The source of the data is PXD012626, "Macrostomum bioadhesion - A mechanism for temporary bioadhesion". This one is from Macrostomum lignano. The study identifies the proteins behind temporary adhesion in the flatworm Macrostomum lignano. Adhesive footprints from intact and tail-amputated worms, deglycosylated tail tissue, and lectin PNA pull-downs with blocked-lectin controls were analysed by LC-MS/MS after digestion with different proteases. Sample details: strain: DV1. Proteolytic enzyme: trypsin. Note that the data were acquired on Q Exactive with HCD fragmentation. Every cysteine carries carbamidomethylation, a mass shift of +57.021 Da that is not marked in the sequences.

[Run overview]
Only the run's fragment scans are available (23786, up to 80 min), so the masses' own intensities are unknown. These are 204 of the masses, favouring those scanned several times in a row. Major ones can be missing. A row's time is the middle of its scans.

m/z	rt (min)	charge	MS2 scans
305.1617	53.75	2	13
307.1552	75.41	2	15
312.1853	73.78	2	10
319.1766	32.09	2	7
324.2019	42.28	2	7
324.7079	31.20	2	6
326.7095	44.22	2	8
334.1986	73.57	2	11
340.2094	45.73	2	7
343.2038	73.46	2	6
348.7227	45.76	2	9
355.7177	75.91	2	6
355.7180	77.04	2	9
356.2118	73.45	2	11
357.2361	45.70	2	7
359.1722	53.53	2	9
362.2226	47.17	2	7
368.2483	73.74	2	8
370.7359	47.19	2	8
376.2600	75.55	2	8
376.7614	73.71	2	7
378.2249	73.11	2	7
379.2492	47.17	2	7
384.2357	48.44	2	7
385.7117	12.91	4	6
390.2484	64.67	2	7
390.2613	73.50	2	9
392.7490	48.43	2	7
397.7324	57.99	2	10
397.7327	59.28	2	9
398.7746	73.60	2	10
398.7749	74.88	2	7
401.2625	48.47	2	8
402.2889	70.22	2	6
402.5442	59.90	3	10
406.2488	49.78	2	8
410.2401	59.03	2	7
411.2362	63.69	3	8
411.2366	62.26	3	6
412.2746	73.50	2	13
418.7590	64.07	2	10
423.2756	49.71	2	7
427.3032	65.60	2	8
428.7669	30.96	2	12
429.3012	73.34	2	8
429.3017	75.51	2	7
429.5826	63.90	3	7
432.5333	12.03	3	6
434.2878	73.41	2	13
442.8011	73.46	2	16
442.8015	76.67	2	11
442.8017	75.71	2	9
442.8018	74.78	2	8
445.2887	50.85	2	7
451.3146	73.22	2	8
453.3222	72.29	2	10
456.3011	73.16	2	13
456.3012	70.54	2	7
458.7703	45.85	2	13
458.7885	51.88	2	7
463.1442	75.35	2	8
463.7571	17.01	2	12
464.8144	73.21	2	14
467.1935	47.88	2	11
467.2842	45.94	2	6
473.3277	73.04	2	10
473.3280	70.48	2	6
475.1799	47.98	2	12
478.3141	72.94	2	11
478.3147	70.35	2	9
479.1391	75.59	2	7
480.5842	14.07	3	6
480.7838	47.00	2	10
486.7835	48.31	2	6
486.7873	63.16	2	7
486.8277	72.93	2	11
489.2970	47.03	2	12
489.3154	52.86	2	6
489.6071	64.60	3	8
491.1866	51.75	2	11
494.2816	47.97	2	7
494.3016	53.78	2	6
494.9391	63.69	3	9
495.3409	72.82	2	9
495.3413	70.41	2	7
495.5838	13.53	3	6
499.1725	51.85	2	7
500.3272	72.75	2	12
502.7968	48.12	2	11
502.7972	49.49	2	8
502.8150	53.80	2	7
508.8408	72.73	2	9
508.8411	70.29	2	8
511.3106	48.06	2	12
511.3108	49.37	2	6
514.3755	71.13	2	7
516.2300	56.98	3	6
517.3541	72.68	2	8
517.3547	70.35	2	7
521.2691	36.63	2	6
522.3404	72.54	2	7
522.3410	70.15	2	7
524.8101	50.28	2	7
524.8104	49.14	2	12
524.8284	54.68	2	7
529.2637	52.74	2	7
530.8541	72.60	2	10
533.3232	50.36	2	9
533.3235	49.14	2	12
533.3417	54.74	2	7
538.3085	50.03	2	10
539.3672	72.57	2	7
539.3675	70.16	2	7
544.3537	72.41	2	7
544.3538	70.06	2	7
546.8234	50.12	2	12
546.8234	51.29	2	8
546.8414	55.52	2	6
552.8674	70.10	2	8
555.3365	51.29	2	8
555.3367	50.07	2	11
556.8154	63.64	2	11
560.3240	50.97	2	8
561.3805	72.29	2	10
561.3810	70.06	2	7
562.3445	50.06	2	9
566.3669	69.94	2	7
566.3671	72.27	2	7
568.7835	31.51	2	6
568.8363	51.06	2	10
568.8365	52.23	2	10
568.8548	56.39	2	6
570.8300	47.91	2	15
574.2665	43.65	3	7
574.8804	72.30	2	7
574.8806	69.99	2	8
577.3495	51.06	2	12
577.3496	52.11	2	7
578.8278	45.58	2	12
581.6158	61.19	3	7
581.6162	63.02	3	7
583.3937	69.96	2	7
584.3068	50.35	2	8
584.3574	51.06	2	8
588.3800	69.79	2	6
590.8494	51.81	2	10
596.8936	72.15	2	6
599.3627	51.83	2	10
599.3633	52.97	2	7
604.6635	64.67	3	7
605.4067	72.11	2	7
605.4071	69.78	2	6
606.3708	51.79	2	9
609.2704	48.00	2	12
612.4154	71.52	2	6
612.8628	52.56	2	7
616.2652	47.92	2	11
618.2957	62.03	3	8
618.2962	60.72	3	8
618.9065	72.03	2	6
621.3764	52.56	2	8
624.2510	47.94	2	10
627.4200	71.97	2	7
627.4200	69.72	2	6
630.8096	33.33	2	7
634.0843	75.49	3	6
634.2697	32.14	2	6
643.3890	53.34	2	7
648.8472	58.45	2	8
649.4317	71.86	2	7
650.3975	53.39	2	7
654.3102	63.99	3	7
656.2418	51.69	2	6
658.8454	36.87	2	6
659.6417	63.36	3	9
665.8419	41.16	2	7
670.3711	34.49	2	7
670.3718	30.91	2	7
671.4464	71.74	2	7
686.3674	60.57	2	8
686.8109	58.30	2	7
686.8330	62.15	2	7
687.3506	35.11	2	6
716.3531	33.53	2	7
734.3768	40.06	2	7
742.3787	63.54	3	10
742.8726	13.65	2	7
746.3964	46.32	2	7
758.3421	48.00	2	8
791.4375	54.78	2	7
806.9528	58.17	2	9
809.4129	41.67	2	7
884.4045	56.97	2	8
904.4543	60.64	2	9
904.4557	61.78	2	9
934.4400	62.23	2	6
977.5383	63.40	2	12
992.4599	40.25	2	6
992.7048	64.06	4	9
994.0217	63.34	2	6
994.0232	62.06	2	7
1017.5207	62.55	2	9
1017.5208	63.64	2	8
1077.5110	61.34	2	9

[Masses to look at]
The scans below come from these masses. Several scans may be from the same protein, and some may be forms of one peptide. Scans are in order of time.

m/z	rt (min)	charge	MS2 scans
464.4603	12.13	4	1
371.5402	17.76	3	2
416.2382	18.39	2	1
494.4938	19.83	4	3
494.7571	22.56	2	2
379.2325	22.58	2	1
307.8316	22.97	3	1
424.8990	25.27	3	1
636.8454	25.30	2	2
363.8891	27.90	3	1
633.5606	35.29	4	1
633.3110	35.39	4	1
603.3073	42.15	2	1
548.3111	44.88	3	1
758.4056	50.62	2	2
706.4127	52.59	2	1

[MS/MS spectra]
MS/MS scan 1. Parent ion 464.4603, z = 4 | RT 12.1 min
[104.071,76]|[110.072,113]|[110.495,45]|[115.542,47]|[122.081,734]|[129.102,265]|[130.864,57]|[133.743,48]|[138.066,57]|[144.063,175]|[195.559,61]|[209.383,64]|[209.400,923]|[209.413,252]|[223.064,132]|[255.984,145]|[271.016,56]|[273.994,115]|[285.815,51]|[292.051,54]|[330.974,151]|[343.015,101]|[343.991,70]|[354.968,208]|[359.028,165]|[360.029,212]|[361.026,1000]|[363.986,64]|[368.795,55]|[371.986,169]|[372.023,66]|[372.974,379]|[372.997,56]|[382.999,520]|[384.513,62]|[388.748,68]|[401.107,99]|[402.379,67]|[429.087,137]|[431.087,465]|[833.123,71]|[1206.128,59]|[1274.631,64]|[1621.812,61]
First choice: none found

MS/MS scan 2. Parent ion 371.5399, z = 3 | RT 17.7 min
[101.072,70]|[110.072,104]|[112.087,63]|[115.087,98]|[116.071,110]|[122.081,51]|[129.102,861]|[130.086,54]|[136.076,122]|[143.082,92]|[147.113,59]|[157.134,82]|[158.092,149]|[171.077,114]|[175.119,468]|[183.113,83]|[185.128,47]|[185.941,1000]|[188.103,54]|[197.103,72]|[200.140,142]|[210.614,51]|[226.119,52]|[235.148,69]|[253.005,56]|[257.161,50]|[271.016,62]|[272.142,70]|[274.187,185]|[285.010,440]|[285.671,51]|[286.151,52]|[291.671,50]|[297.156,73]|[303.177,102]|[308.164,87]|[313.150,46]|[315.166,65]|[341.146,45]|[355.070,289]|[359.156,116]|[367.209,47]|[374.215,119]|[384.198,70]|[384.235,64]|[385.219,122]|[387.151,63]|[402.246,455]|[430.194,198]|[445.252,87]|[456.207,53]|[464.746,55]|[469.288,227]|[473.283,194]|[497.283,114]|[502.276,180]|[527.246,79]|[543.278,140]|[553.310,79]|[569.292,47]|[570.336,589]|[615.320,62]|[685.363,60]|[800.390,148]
First choice: IAKDDPAQVR - confident, 99%
From: Uncharacterized protein (BOX15_Mlig028919g1, A0A267EVE8)
Annotation:
Q immonium: 101.072
R-NH3 immonium: 112.087
a2: 157.134
y1-NH3: 158.092
y1: 175.119
b2: 185.128
y2-NH3: 257.161
b5^2+: 272.142
y2: 274.187
y5^2+: 285.671
PAQ internal: 297.156
AKD internal: 315.166
KDD internal: 359.156
y3-H2O: 384.235
y3-NH3: 385.219
y3: 402.246
AKDD internal: 430.194
KDDP internal: 456.207
y8^2+: 464.746
y4: 473.283
b5: 543.278
y5-NH3: 553.310
y5: 570.336
y6: 685.363
y7: 800.390

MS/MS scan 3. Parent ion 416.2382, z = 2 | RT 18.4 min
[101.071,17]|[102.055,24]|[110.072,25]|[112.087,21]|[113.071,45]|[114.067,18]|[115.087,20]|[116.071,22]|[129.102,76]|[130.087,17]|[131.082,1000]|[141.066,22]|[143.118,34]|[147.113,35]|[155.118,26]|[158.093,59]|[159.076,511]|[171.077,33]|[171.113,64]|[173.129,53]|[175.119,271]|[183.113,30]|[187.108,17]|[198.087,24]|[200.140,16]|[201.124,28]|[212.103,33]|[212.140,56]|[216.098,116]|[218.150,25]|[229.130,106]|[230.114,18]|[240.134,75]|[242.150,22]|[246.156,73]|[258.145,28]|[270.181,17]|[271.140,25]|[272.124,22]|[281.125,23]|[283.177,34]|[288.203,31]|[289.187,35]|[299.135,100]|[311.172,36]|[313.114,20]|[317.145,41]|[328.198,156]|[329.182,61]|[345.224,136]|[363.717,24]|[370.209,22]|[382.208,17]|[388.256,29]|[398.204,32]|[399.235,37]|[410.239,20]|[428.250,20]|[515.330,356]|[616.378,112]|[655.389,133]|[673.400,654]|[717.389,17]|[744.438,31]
First choice: SAGTVAVAR - confident, 99%
From: dihydropyrimidinase (BOX15_Mlig032114g5, A0A267DVC6)
Annotation:
R-NH3 immonium: 112.087
a2: 131.082
b2-H2O: 141.066
VA-CO internal: 143.118
y1-NH3: 158.093
b2: 159.076
VA internal: 171.113
TV-CO internal: 173.129
y1: 175.119
TV-H2O internal: 183.113
b3-H2O: 198.087
TV internal: 201.124
AGT-H2O internal: 212.103
b3: 216.098
y2-NH3: 229.130
AGT internal: 230.114
GTV-H2O internal: 240.134
AVA internal: 242.150
y2: 246.156
GTV internal: 258.145
VAV internal: 270.181
b4-H2O: 299.135
b4: 317.145
y3-NH3: 328.198
AGTV internal: 329.182
y3: 345.224
y8-H2O^2+: 363.717
b5-H2O: 398.204
y4-NH3: 399.235
y5: 515.330
y6: 616.378
y7-H2O: 655.389
y7: 673.400
y8: 744.438

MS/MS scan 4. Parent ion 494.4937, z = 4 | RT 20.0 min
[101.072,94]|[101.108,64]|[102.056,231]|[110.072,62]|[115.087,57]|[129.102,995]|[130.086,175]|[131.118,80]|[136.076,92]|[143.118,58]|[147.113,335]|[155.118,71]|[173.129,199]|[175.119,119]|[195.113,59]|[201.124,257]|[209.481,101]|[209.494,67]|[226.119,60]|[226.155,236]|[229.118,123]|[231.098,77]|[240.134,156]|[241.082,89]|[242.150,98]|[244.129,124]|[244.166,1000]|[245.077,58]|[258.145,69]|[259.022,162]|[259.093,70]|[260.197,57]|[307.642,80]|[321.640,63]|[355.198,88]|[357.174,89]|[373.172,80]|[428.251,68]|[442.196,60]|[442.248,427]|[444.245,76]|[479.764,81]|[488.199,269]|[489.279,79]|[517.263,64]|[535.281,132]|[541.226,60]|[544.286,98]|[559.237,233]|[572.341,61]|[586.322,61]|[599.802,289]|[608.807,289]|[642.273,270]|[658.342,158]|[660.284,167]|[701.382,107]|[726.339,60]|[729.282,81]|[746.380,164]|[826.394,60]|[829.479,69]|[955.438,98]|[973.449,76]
First choice: unidentified

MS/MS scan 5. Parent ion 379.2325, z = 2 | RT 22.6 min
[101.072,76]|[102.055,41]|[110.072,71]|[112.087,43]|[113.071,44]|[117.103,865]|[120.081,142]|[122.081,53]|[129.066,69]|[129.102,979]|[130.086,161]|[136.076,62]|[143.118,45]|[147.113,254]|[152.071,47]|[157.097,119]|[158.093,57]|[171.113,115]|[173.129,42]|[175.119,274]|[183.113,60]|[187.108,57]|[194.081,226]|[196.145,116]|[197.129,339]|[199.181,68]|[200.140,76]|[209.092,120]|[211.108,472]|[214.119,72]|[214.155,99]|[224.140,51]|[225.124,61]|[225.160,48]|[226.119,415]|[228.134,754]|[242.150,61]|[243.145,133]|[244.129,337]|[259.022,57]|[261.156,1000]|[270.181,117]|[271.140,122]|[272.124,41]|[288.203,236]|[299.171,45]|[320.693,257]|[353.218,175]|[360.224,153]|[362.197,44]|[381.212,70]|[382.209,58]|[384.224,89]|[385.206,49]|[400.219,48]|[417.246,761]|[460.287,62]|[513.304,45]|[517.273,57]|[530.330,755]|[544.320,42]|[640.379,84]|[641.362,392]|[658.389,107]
First choice: VQIGVNK - confident, 99%
From: dihydropyrimidinase (BOX15_Mlig032114g5, A0A267DVC6)
Annotation:
Q immonium: 101.072
y1-H2O: 129.102
y1-NH3: 130.086
IG-CO internal: 143.118
y1: 147.113
GV internal: 157.097
IG internal: 171.113
a2: 200.140
b2-NH3: 211.108
VN internal: 214.119
QI-CO internal: 214.155
b2: 228.134
QI internal: 242.150
y2-H2O: 243.145
y2-NH3: 244.129
y2: 261.156
IGV internal: 270.181
GVN internal: 271.140
QIG internal: 299.171
y3: 360.224
b4-NH3: 381.212
IGVN internal: 384.224
y4-NH3: 400.219
y4: 417.246
y5-NH3: 513.304
y5: 530.330
y6-NH3: 641.362
y6: 658.389

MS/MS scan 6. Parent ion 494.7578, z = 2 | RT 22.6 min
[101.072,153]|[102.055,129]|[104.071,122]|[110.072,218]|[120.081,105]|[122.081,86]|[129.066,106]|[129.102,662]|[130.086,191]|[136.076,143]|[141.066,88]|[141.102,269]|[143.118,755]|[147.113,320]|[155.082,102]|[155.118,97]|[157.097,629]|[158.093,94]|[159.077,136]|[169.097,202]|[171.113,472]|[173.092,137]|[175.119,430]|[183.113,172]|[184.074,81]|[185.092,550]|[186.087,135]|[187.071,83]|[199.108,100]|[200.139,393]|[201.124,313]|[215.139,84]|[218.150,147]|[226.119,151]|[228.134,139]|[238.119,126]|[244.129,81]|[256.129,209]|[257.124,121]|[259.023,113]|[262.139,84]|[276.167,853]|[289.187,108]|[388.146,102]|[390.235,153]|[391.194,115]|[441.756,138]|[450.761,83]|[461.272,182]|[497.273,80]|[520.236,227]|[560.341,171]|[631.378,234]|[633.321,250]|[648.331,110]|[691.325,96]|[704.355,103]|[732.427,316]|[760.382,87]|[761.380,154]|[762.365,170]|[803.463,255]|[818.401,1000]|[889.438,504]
First choice: VAGGALEDTR - confident, 99%
From: Uncharacterized protein (BOX15_Mlig028919g1, A0A267EVE8)
Annotation:
E immonium: 102.055
a2: 143.118
y1-NH3: 158.093
b2: 171.113
y1: 175.119
AGG internal: 186.087
a3: 200.139
b3: 228.134
AGGA internal: 257.124
y2: 276.167
y3: 391.194
y4: 520.236
y5: 633.321
y6: 704.355
y7: 761.380
y8: 818.401
y9: 889.438
Another precursor seems to contribute: SPATAVATAAK [z=2] - y1 147.113, b2 185.092, y2 218.150, b3 256.129, y3 289.187, y4 390.235, y5 461.272, y6 560.341, y7 631.378, y8 732.427, y9 803.463

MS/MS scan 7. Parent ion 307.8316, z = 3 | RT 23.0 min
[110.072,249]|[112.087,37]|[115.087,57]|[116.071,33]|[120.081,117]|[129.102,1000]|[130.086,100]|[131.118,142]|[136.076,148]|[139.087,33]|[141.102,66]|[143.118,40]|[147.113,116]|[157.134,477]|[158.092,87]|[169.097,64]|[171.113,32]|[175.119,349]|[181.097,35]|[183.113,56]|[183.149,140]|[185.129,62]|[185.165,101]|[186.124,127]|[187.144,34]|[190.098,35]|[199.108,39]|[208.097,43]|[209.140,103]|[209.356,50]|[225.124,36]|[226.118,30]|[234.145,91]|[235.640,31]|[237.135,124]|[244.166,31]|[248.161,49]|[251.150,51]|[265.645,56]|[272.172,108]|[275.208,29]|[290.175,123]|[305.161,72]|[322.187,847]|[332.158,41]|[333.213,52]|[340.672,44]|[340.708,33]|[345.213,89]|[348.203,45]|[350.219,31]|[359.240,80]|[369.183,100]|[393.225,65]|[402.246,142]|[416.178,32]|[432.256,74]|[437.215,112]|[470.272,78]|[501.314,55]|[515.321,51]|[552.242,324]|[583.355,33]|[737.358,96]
First choice: ALGKDDFR - confident, 99%
From: dihydropyrimidinase (BOX15_Mlig032114g5, A0A267DVC6)
Annotation:
R-NH3 immonium: 112.087
F immonium: 120.081
a2: 157.134
y1-NH3: 158.092
y1: 175.119
b2: 185.129
y2-NH3: 305.161
y2: 322.187
y5-NH3^2+: 332.158
y5^2+: 340.672
y6^2+: 369.183
GKDD internal: 416.178
y3: 437.215
y4: 552.242
y6: 737.358

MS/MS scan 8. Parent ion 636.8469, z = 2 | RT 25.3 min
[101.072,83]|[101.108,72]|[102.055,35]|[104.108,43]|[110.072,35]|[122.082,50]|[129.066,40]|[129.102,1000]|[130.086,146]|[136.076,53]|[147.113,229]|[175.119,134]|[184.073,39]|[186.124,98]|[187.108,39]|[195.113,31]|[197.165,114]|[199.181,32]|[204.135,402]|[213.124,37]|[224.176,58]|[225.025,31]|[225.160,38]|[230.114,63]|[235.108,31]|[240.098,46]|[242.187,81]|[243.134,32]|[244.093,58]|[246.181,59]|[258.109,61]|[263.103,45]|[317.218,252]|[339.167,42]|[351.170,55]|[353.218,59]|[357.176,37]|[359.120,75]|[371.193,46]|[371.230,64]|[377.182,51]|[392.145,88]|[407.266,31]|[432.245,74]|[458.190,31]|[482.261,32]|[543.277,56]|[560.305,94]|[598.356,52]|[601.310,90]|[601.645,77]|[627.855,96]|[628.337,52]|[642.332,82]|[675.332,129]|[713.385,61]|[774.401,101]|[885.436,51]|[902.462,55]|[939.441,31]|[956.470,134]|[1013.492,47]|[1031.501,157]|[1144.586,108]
First choice: KLEQVDQDLGK - confident, 99%
From: Oligomycin sensitivity conferral protein (A0A1I8H9R3)
Annotation:
Q immonium: 101.072
a1: 101.108
E immonium: 102.055
y1-H2O: 129.102
y1-NH3: 130.086
y1: 147.113
y2-H2O: 186.124
y2-NH3: 187.108
y2: 204.135
b2-H2O: 224.176
b2-NH3: 225.160
EQ-CO internal: 230.114
EQ-H2O internal: 240.098
b2: 242.187
LE internal: 243.134
DQ internal: 244.093
EQ internal: 258.109
y3: 317.218
EQV-H2O internal: 339.167
b3-H2O: 353.218
EQV internal: 357.176
DQD internal: 359.120
LEQ internal: 371.193
b3: 371.230
y4: 432.245
VDQD internal: 458.190
b4-NH3: 482.261
y5-NH3: 543.277
y5: 560.305
b5: 598.356
precursor-NH3^2+: 628.337
y6: 675.332
b6: 713.385
y7: 774.401
y8-NH3: 885.436
y8: 902.462
b8-NH3: 939.441
b8: 956.470
y9-H2O: 1013.492
y9: 1031.501
y10: 1144.586

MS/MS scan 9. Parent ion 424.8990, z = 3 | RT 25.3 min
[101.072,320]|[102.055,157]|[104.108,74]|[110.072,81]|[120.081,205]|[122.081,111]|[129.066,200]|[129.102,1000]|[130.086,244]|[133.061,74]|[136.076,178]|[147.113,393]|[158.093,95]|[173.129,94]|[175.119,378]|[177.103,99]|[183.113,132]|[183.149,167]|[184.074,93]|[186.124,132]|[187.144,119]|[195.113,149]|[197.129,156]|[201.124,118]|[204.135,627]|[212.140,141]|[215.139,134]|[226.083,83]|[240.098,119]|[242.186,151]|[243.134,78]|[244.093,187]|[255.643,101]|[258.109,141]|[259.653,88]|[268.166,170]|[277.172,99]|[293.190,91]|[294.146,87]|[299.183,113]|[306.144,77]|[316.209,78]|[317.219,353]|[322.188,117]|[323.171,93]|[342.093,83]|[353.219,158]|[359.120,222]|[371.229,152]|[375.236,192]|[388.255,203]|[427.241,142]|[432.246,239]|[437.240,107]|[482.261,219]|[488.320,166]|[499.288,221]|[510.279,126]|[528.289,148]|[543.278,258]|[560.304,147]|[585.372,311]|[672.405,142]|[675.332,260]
Same neutral mass as scan 8, in a different charge state and at about the same time. Shared peaks include that scan's b2, b3, y1, y2, y3, y4, y5 and y6.
First choice: KLEQVDQDLGK - confident, 99%
From: Oligomycin sensitivity conferral protein (A0A1I8H9R3)
Annotation:
Q immonium: 101.072
E immonium: 102.055
y1-H2O: 129.102
y1-NH3: 130.086
y1: 147.113
y2-H2O: 186.124
y2: 204.135
b2: 242.186
y3: 317.219
b3-H2O: 353.219
DQD internal: 359.120
b3: 371.229
y4: 432.246
b4-NH3: 482.261
b4: 499.288
y5-NH3: 543.278
y5: 560.304
y6: 675.332

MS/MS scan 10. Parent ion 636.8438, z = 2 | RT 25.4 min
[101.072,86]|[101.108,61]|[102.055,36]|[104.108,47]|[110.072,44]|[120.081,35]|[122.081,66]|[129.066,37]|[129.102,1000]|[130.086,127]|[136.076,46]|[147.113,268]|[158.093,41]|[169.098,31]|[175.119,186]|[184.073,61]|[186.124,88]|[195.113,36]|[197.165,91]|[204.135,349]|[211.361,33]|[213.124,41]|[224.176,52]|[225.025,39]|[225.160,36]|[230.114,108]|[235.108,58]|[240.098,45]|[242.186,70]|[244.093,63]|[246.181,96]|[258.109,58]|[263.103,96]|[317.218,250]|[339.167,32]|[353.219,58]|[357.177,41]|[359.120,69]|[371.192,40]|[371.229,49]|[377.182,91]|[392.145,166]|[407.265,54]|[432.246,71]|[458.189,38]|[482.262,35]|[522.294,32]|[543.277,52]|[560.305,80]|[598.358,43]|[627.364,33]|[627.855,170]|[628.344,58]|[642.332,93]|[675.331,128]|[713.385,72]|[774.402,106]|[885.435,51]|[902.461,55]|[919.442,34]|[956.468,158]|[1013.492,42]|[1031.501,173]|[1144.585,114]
The same neutral mass as scan 9, at another charge and at about the same time. Shared peaks include scan 9's b2, b3, y1, y2, y3, y4, y5 and y6.
First choice: KLEQVDQDLGK - confident, 99%
From: Oligomycin sensitivity conferral protein (A0A1I8H9R3)
Annotation:
Q immonium: 101.072
a1: 101.108
E immonium: 102.055
y1-H2O: 129.102
y1-NH3: 130.086
y1: 147.113
y2-H2O: 186.124
y2: 204.135
b2-H2O: 224.176
b2-NH3: 225.160
EQ-CO internal: 230.114
EQ-H2O internal: 240.098
b2: 242.186
DQ internal: 244.093
EQ internal: 258.109
y3: 317.218
EQV-H2O internal: 339.167
b3-H2O: 353.219
EQV internal: 357.177
DQD internal: 359.120
LEQ internal: 371.192
b3: 371.229
y4: 432.246
VDQD internal: 458.189
b4-NH3: 482.262
y5-NH3: 543.277
y5: 560.305
b5: 598.358
y6: 675.331
b6: 713.385
y7: 774.402
y8-NH3: 885.435
y8: 902.461
b8: 956.468
y9-H2O: 1013.492
y9: 1031.501
y10: 1144.585

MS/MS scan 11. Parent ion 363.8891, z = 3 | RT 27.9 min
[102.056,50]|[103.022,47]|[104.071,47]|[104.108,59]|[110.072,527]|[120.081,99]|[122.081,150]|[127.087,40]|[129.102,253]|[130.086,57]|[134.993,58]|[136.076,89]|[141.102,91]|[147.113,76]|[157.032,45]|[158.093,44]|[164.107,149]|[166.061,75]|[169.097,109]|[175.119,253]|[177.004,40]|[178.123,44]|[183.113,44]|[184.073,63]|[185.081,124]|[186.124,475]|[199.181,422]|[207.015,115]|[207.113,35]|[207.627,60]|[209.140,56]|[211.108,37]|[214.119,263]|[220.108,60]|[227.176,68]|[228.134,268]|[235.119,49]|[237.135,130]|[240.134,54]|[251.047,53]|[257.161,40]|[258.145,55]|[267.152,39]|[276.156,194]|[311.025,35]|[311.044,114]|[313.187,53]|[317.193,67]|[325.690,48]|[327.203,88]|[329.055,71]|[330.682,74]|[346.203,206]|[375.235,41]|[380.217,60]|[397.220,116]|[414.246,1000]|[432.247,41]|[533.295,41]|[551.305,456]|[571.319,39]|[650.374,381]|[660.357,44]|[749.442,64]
First choice: LLNVVHPAAR - confident, 99%
From: Uncharacterized protein (BOX15_Mlig028919g1, A0A267EVE8)
Annotation:
H immonium: 110.072
PA-CO internal: 141.102
y1-NH3: 158.093
PA internal: 169.097
y1: 175.119
NV-CO internal: 186.124
a2: 199.181
y4^2+: 207.627
VH-CO internal: 209.140
NV internal: 214.119
b2: 227.176
LN internal: 228.134
HP internal: 235.119
VH internal: 237.135
PAA internal: 240.134
y5^2+: 276.156
NVV internal: 313.187
y3: 317.193
y6^2+: 325.690
LNV internal: 327.203
y4-NH3: 397.220
y4: 414.246
y8^2+: 432.247
y5: 551.305
y6: 650.374
y7: 749.442

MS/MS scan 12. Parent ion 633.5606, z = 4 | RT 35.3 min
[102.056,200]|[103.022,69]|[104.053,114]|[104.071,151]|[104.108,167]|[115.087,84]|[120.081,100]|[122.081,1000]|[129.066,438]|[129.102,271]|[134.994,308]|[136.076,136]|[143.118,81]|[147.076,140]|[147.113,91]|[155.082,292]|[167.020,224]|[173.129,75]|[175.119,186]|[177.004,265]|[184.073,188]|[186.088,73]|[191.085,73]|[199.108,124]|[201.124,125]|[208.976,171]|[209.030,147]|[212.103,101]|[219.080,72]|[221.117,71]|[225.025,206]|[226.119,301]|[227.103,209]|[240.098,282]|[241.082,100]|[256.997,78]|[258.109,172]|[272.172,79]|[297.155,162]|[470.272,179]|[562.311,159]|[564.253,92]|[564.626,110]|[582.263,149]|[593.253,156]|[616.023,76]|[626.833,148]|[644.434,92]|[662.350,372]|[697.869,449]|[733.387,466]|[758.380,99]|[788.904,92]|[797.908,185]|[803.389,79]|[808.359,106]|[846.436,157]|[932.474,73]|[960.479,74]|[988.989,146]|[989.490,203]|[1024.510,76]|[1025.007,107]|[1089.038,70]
First choice: EQPGAAGGGGGPEAAAENVFHRPPTR via the M+1 peak - confident, 99%
From: dihydropyrimidinase (BOX15_Mlig032114g5, A0A267DVC6)
Annotation:
a1: 102.056
F immonium: 120.081
y1: 175.119
AGG internal: 186.088
GGP internal: 212.103
PGA internal: 226.119
b2-H2O: 240.098
b2-NH3: 241.082
b2: 258.109
PGAA internal: 297.155
y4: 470.272
y9^2+: 562.311
y15^3+: 564.626
y10^2+: 626.833
y11^2+: 662.350
y12^2+: 697.869
y13^2+: 733.387
y24^3+: 758.380
y14-H2O^2+: 788.904
y14^2+: 797.908
y15^2+: 846.436
y19^2+: 960.479
y20^2+: 988.989
y20^2+ isotope: 989.490
y21^2+: 1024.510
y21^2+ isotope: 1025.007

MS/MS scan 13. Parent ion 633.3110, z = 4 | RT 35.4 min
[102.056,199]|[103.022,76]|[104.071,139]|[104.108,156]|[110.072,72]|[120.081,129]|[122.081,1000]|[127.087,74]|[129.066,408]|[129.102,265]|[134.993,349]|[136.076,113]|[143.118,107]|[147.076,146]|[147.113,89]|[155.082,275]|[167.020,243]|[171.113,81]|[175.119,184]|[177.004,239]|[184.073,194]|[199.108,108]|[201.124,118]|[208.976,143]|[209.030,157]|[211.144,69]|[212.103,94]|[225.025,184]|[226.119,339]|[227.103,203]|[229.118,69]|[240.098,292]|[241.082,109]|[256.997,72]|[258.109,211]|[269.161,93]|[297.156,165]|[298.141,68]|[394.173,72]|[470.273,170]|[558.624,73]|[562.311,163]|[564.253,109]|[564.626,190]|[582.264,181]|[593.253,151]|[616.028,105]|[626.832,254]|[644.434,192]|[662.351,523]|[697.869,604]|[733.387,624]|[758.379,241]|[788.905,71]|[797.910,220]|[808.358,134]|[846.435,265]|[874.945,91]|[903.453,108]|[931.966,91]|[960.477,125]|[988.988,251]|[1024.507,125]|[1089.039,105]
First choice: EQPGAAGGGGGPEAAAENVFHRPPTR - confident, 99%
From: dihydropyrimidinase (BOX15_Mlig032114g5, A0A267DVC6)
Annotation:
a1: 102.056
H immonium: 110.072
F immonium: 120.081
PG-CO internal: 127.087
GA internal: 129.066
PG internal: 155.082
PT-CO internal: 171.113
y1: 175.119
PT internal: 199.108
GGP internal: 212.103
QP internal: 226.119
PE internal: 227.103
b2-H2O: 240.098
b2-NH3: 241.082
b2: 258.109
PGAA internal: 297.156
PEA internal: 298.141
b4-H2O: 394.173
y4: 470.273
y9^2+: 562.311
y15^3+: 564.626
y10^2+: 626.832
y11^2+: 662.351
y12^2+: 697.869
y13^2+: 733.387
y24^3+: 758.379
y14-H2O^2+: 788.905
y14^2+: 797.910
y15^2+: 846.435
y16^2+: 874.945
y17^2+: 903.453
y18^2+: 931.966
y19^2+: 960.477
y20^2+: 988.988
y21^2+: 1024.507

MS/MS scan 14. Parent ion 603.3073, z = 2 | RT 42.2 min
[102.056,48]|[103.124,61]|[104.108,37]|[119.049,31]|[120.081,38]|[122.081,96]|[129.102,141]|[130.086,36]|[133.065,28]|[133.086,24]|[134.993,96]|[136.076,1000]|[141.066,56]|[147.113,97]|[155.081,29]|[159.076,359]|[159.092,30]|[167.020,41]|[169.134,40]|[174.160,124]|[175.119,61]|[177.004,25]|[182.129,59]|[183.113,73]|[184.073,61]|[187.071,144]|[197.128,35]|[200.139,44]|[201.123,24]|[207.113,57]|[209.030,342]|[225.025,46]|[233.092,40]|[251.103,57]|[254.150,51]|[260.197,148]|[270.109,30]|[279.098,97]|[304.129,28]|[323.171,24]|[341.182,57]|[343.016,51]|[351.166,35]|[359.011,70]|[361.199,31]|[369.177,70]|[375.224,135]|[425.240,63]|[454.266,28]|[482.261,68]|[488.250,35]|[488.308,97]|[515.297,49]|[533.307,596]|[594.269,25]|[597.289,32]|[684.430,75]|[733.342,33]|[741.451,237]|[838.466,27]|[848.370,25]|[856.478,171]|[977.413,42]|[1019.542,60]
First choice: DAYDGPVIDLK - confident, 99%
From: dihydropyrimidinase (BOX15_Mlig032114g5, A0A267DVC6)
Annotation:
y1-H2O: 129.102
y1-NH3: 130.086
Y immonium: 136.076
y1: 147.113
GP internal: 155.081
a2: 159.076
PV-CO internal: 169.134
b2: 187.071
PV internal: 197.128
YD-CO internal: 251.103
GPV internal: 254.150
y2: 260.197
DGP internal: 270.109
YD internal: 279.098
DGPV internal: 369.177
y3: 375.224
PVID internal: 425.240
y4: 488.308
y6: 684.430
y7: 741.451
y8-H2O: 838.466
y8: 856.478
y9: 1019.542

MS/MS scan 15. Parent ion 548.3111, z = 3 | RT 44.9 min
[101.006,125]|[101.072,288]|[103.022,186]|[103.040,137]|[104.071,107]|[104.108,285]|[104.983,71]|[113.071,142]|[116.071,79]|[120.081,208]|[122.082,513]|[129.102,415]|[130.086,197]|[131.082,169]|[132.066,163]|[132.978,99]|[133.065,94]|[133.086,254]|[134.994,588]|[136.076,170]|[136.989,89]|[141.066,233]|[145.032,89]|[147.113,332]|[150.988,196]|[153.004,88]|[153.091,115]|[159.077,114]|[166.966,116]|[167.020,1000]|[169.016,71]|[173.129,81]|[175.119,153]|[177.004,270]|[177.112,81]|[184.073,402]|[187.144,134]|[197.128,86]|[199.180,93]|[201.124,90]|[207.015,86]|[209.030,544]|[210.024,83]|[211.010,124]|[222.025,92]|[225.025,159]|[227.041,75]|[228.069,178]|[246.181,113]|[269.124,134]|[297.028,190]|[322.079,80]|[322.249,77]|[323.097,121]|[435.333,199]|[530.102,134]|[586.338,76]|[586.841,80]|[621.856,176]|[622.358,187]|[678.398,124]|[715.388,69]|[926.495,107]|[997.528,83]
First choice: GTQLALDRLDEIAVK via the M+1 peak - probable, 90%
From: Uncharacterized protein (BOX15_Mlig028919g1, A0A267EVE8)
Annotation:
Q immonium: 101.072
y1-H2O: 129.102
y1-NH3: 130.086
a2: 131.082
b2-H2O: 141.066
y1: 147.113
b2: 159.077
y2: 246.181
b3-H2O: 269.124
y10^2+: 586.338
y10^2+ isotope: 586.841
y11^2+: 621.856
y11^2+ isotope: 622.358
y12^2+: 678.398

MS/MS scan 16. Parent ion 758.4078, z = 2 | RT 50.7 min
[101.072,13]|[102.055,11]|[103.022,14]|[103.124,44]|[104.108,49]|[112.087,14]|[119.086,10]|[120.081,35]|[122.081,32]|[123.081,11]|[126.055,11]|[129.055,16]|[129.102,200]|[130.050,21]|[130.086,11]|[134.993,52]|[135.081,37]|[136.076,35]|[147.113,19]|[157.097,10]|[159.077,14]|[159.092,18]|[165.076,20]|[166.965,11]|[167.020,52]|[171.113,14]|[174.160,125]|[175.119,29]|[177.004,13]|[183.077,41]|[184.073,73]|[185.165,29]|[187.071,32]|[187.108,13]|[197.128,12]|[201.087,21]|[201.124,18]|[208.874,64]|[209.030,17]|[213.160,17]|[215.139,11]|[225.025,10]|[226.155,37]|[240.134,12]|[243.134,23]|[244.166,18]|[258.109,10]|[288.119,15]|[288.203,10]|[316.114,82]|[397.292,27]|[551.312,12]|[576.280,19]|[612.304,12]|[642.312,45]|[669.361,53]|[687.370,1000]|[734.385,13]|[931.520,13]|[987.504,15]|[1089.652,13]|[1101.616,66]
First choice: none found

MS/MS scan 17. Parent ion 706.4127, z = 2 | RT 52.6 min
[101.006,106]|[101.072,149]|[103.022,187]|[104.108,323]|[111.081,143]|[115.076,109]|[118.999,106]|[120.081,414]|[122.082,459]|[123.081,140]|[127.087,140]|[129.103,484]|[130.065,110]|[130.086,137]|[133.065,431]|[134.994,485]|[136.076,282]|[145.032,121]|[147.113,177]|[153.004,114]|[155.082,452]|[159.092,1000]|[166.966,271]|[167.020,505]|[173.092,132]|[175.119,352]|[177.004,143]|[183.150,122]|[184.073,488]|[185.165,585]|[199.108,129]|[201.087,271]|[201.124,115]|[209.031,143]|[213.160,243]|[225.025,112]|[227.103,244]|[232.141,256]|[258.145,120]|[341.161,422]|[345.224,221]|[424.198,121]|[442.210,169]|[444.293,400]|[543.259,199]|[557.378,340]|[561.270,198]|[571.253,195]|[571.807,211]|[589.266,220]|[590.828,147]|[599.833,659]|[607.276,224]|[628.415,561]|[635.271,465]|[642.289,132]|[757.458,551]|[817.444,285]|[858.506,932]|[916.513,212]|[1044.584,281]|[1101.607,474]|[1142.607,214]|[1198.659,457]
First choice: not identified

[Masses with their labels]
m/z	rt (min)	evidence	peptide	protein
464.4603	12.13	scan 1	unassigned	-
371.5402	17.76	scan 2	IAKDDPAQVR	Uncharacterized protein (A0A267EVE8)
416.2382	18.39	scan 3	SAGTVAVAR	dihydropyrimidinase (A0A267DVC6)
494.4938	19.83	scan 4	unassigned	-
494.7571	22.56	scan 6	VAGGALEDTR	Uncharacterized protein (A0A267EVE8)
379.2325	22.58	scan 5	VQIGVNK	dihydropyrimidinase (A0A267DVC6)
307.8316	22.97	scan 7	ALGKDDFR	dihydropyrimidinase (A0A267DVC6)
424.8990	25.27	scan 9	KLEQVDQDLGK	Oligomycin sensitivity conferral protein (A0A1I8H9R3)
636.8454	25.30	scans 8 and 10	KLEQVDQDLGK	Oligomycin sensitivity conferral protein (A0A1I8H9R3)
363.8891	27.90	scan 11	LLNVVHPAAR	Uncharacterized protein (A0A267EVE8)
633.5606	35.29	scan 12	EQPGAAGGGGGPEAAAENVFHRPPTR via the M+1 peak	dihydropyrimidinase (A0A267DVC6)
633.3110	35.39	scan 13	EQPGAAGGGGGPEAAAENVFHRPPTR	dihydropyrimidinase (A0A267DVC6)
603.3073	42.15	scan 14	DAYDGPVIDLK	dihydropyrimidinase (A0A267DVC6)
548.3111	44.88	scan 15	GTQLALDRLDEIAVK via the M+1 peak	Uncharacterized protein (A0A267EVE8)
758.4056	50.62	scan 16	unassigned	-
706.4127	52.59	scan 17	unassigned	-

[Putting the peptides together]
- Scans 2, 6, 11 and 15: 4 peptides of Uncharacterized protein (BOX15_Mlig028919g1, A0A267EVE8). These scans cover residues 71-80, 131-155 and 203-212 of its 549 residues.
- Scans 3, 5, 7, 12, 13 and 14: 5 peptides of dihydropyrimidinase (BOX15_Mlig032114g5, A0A267DVC6). These scans cover residues 6-12, 348-355, 496-515 and 527-552 of its 595 residues.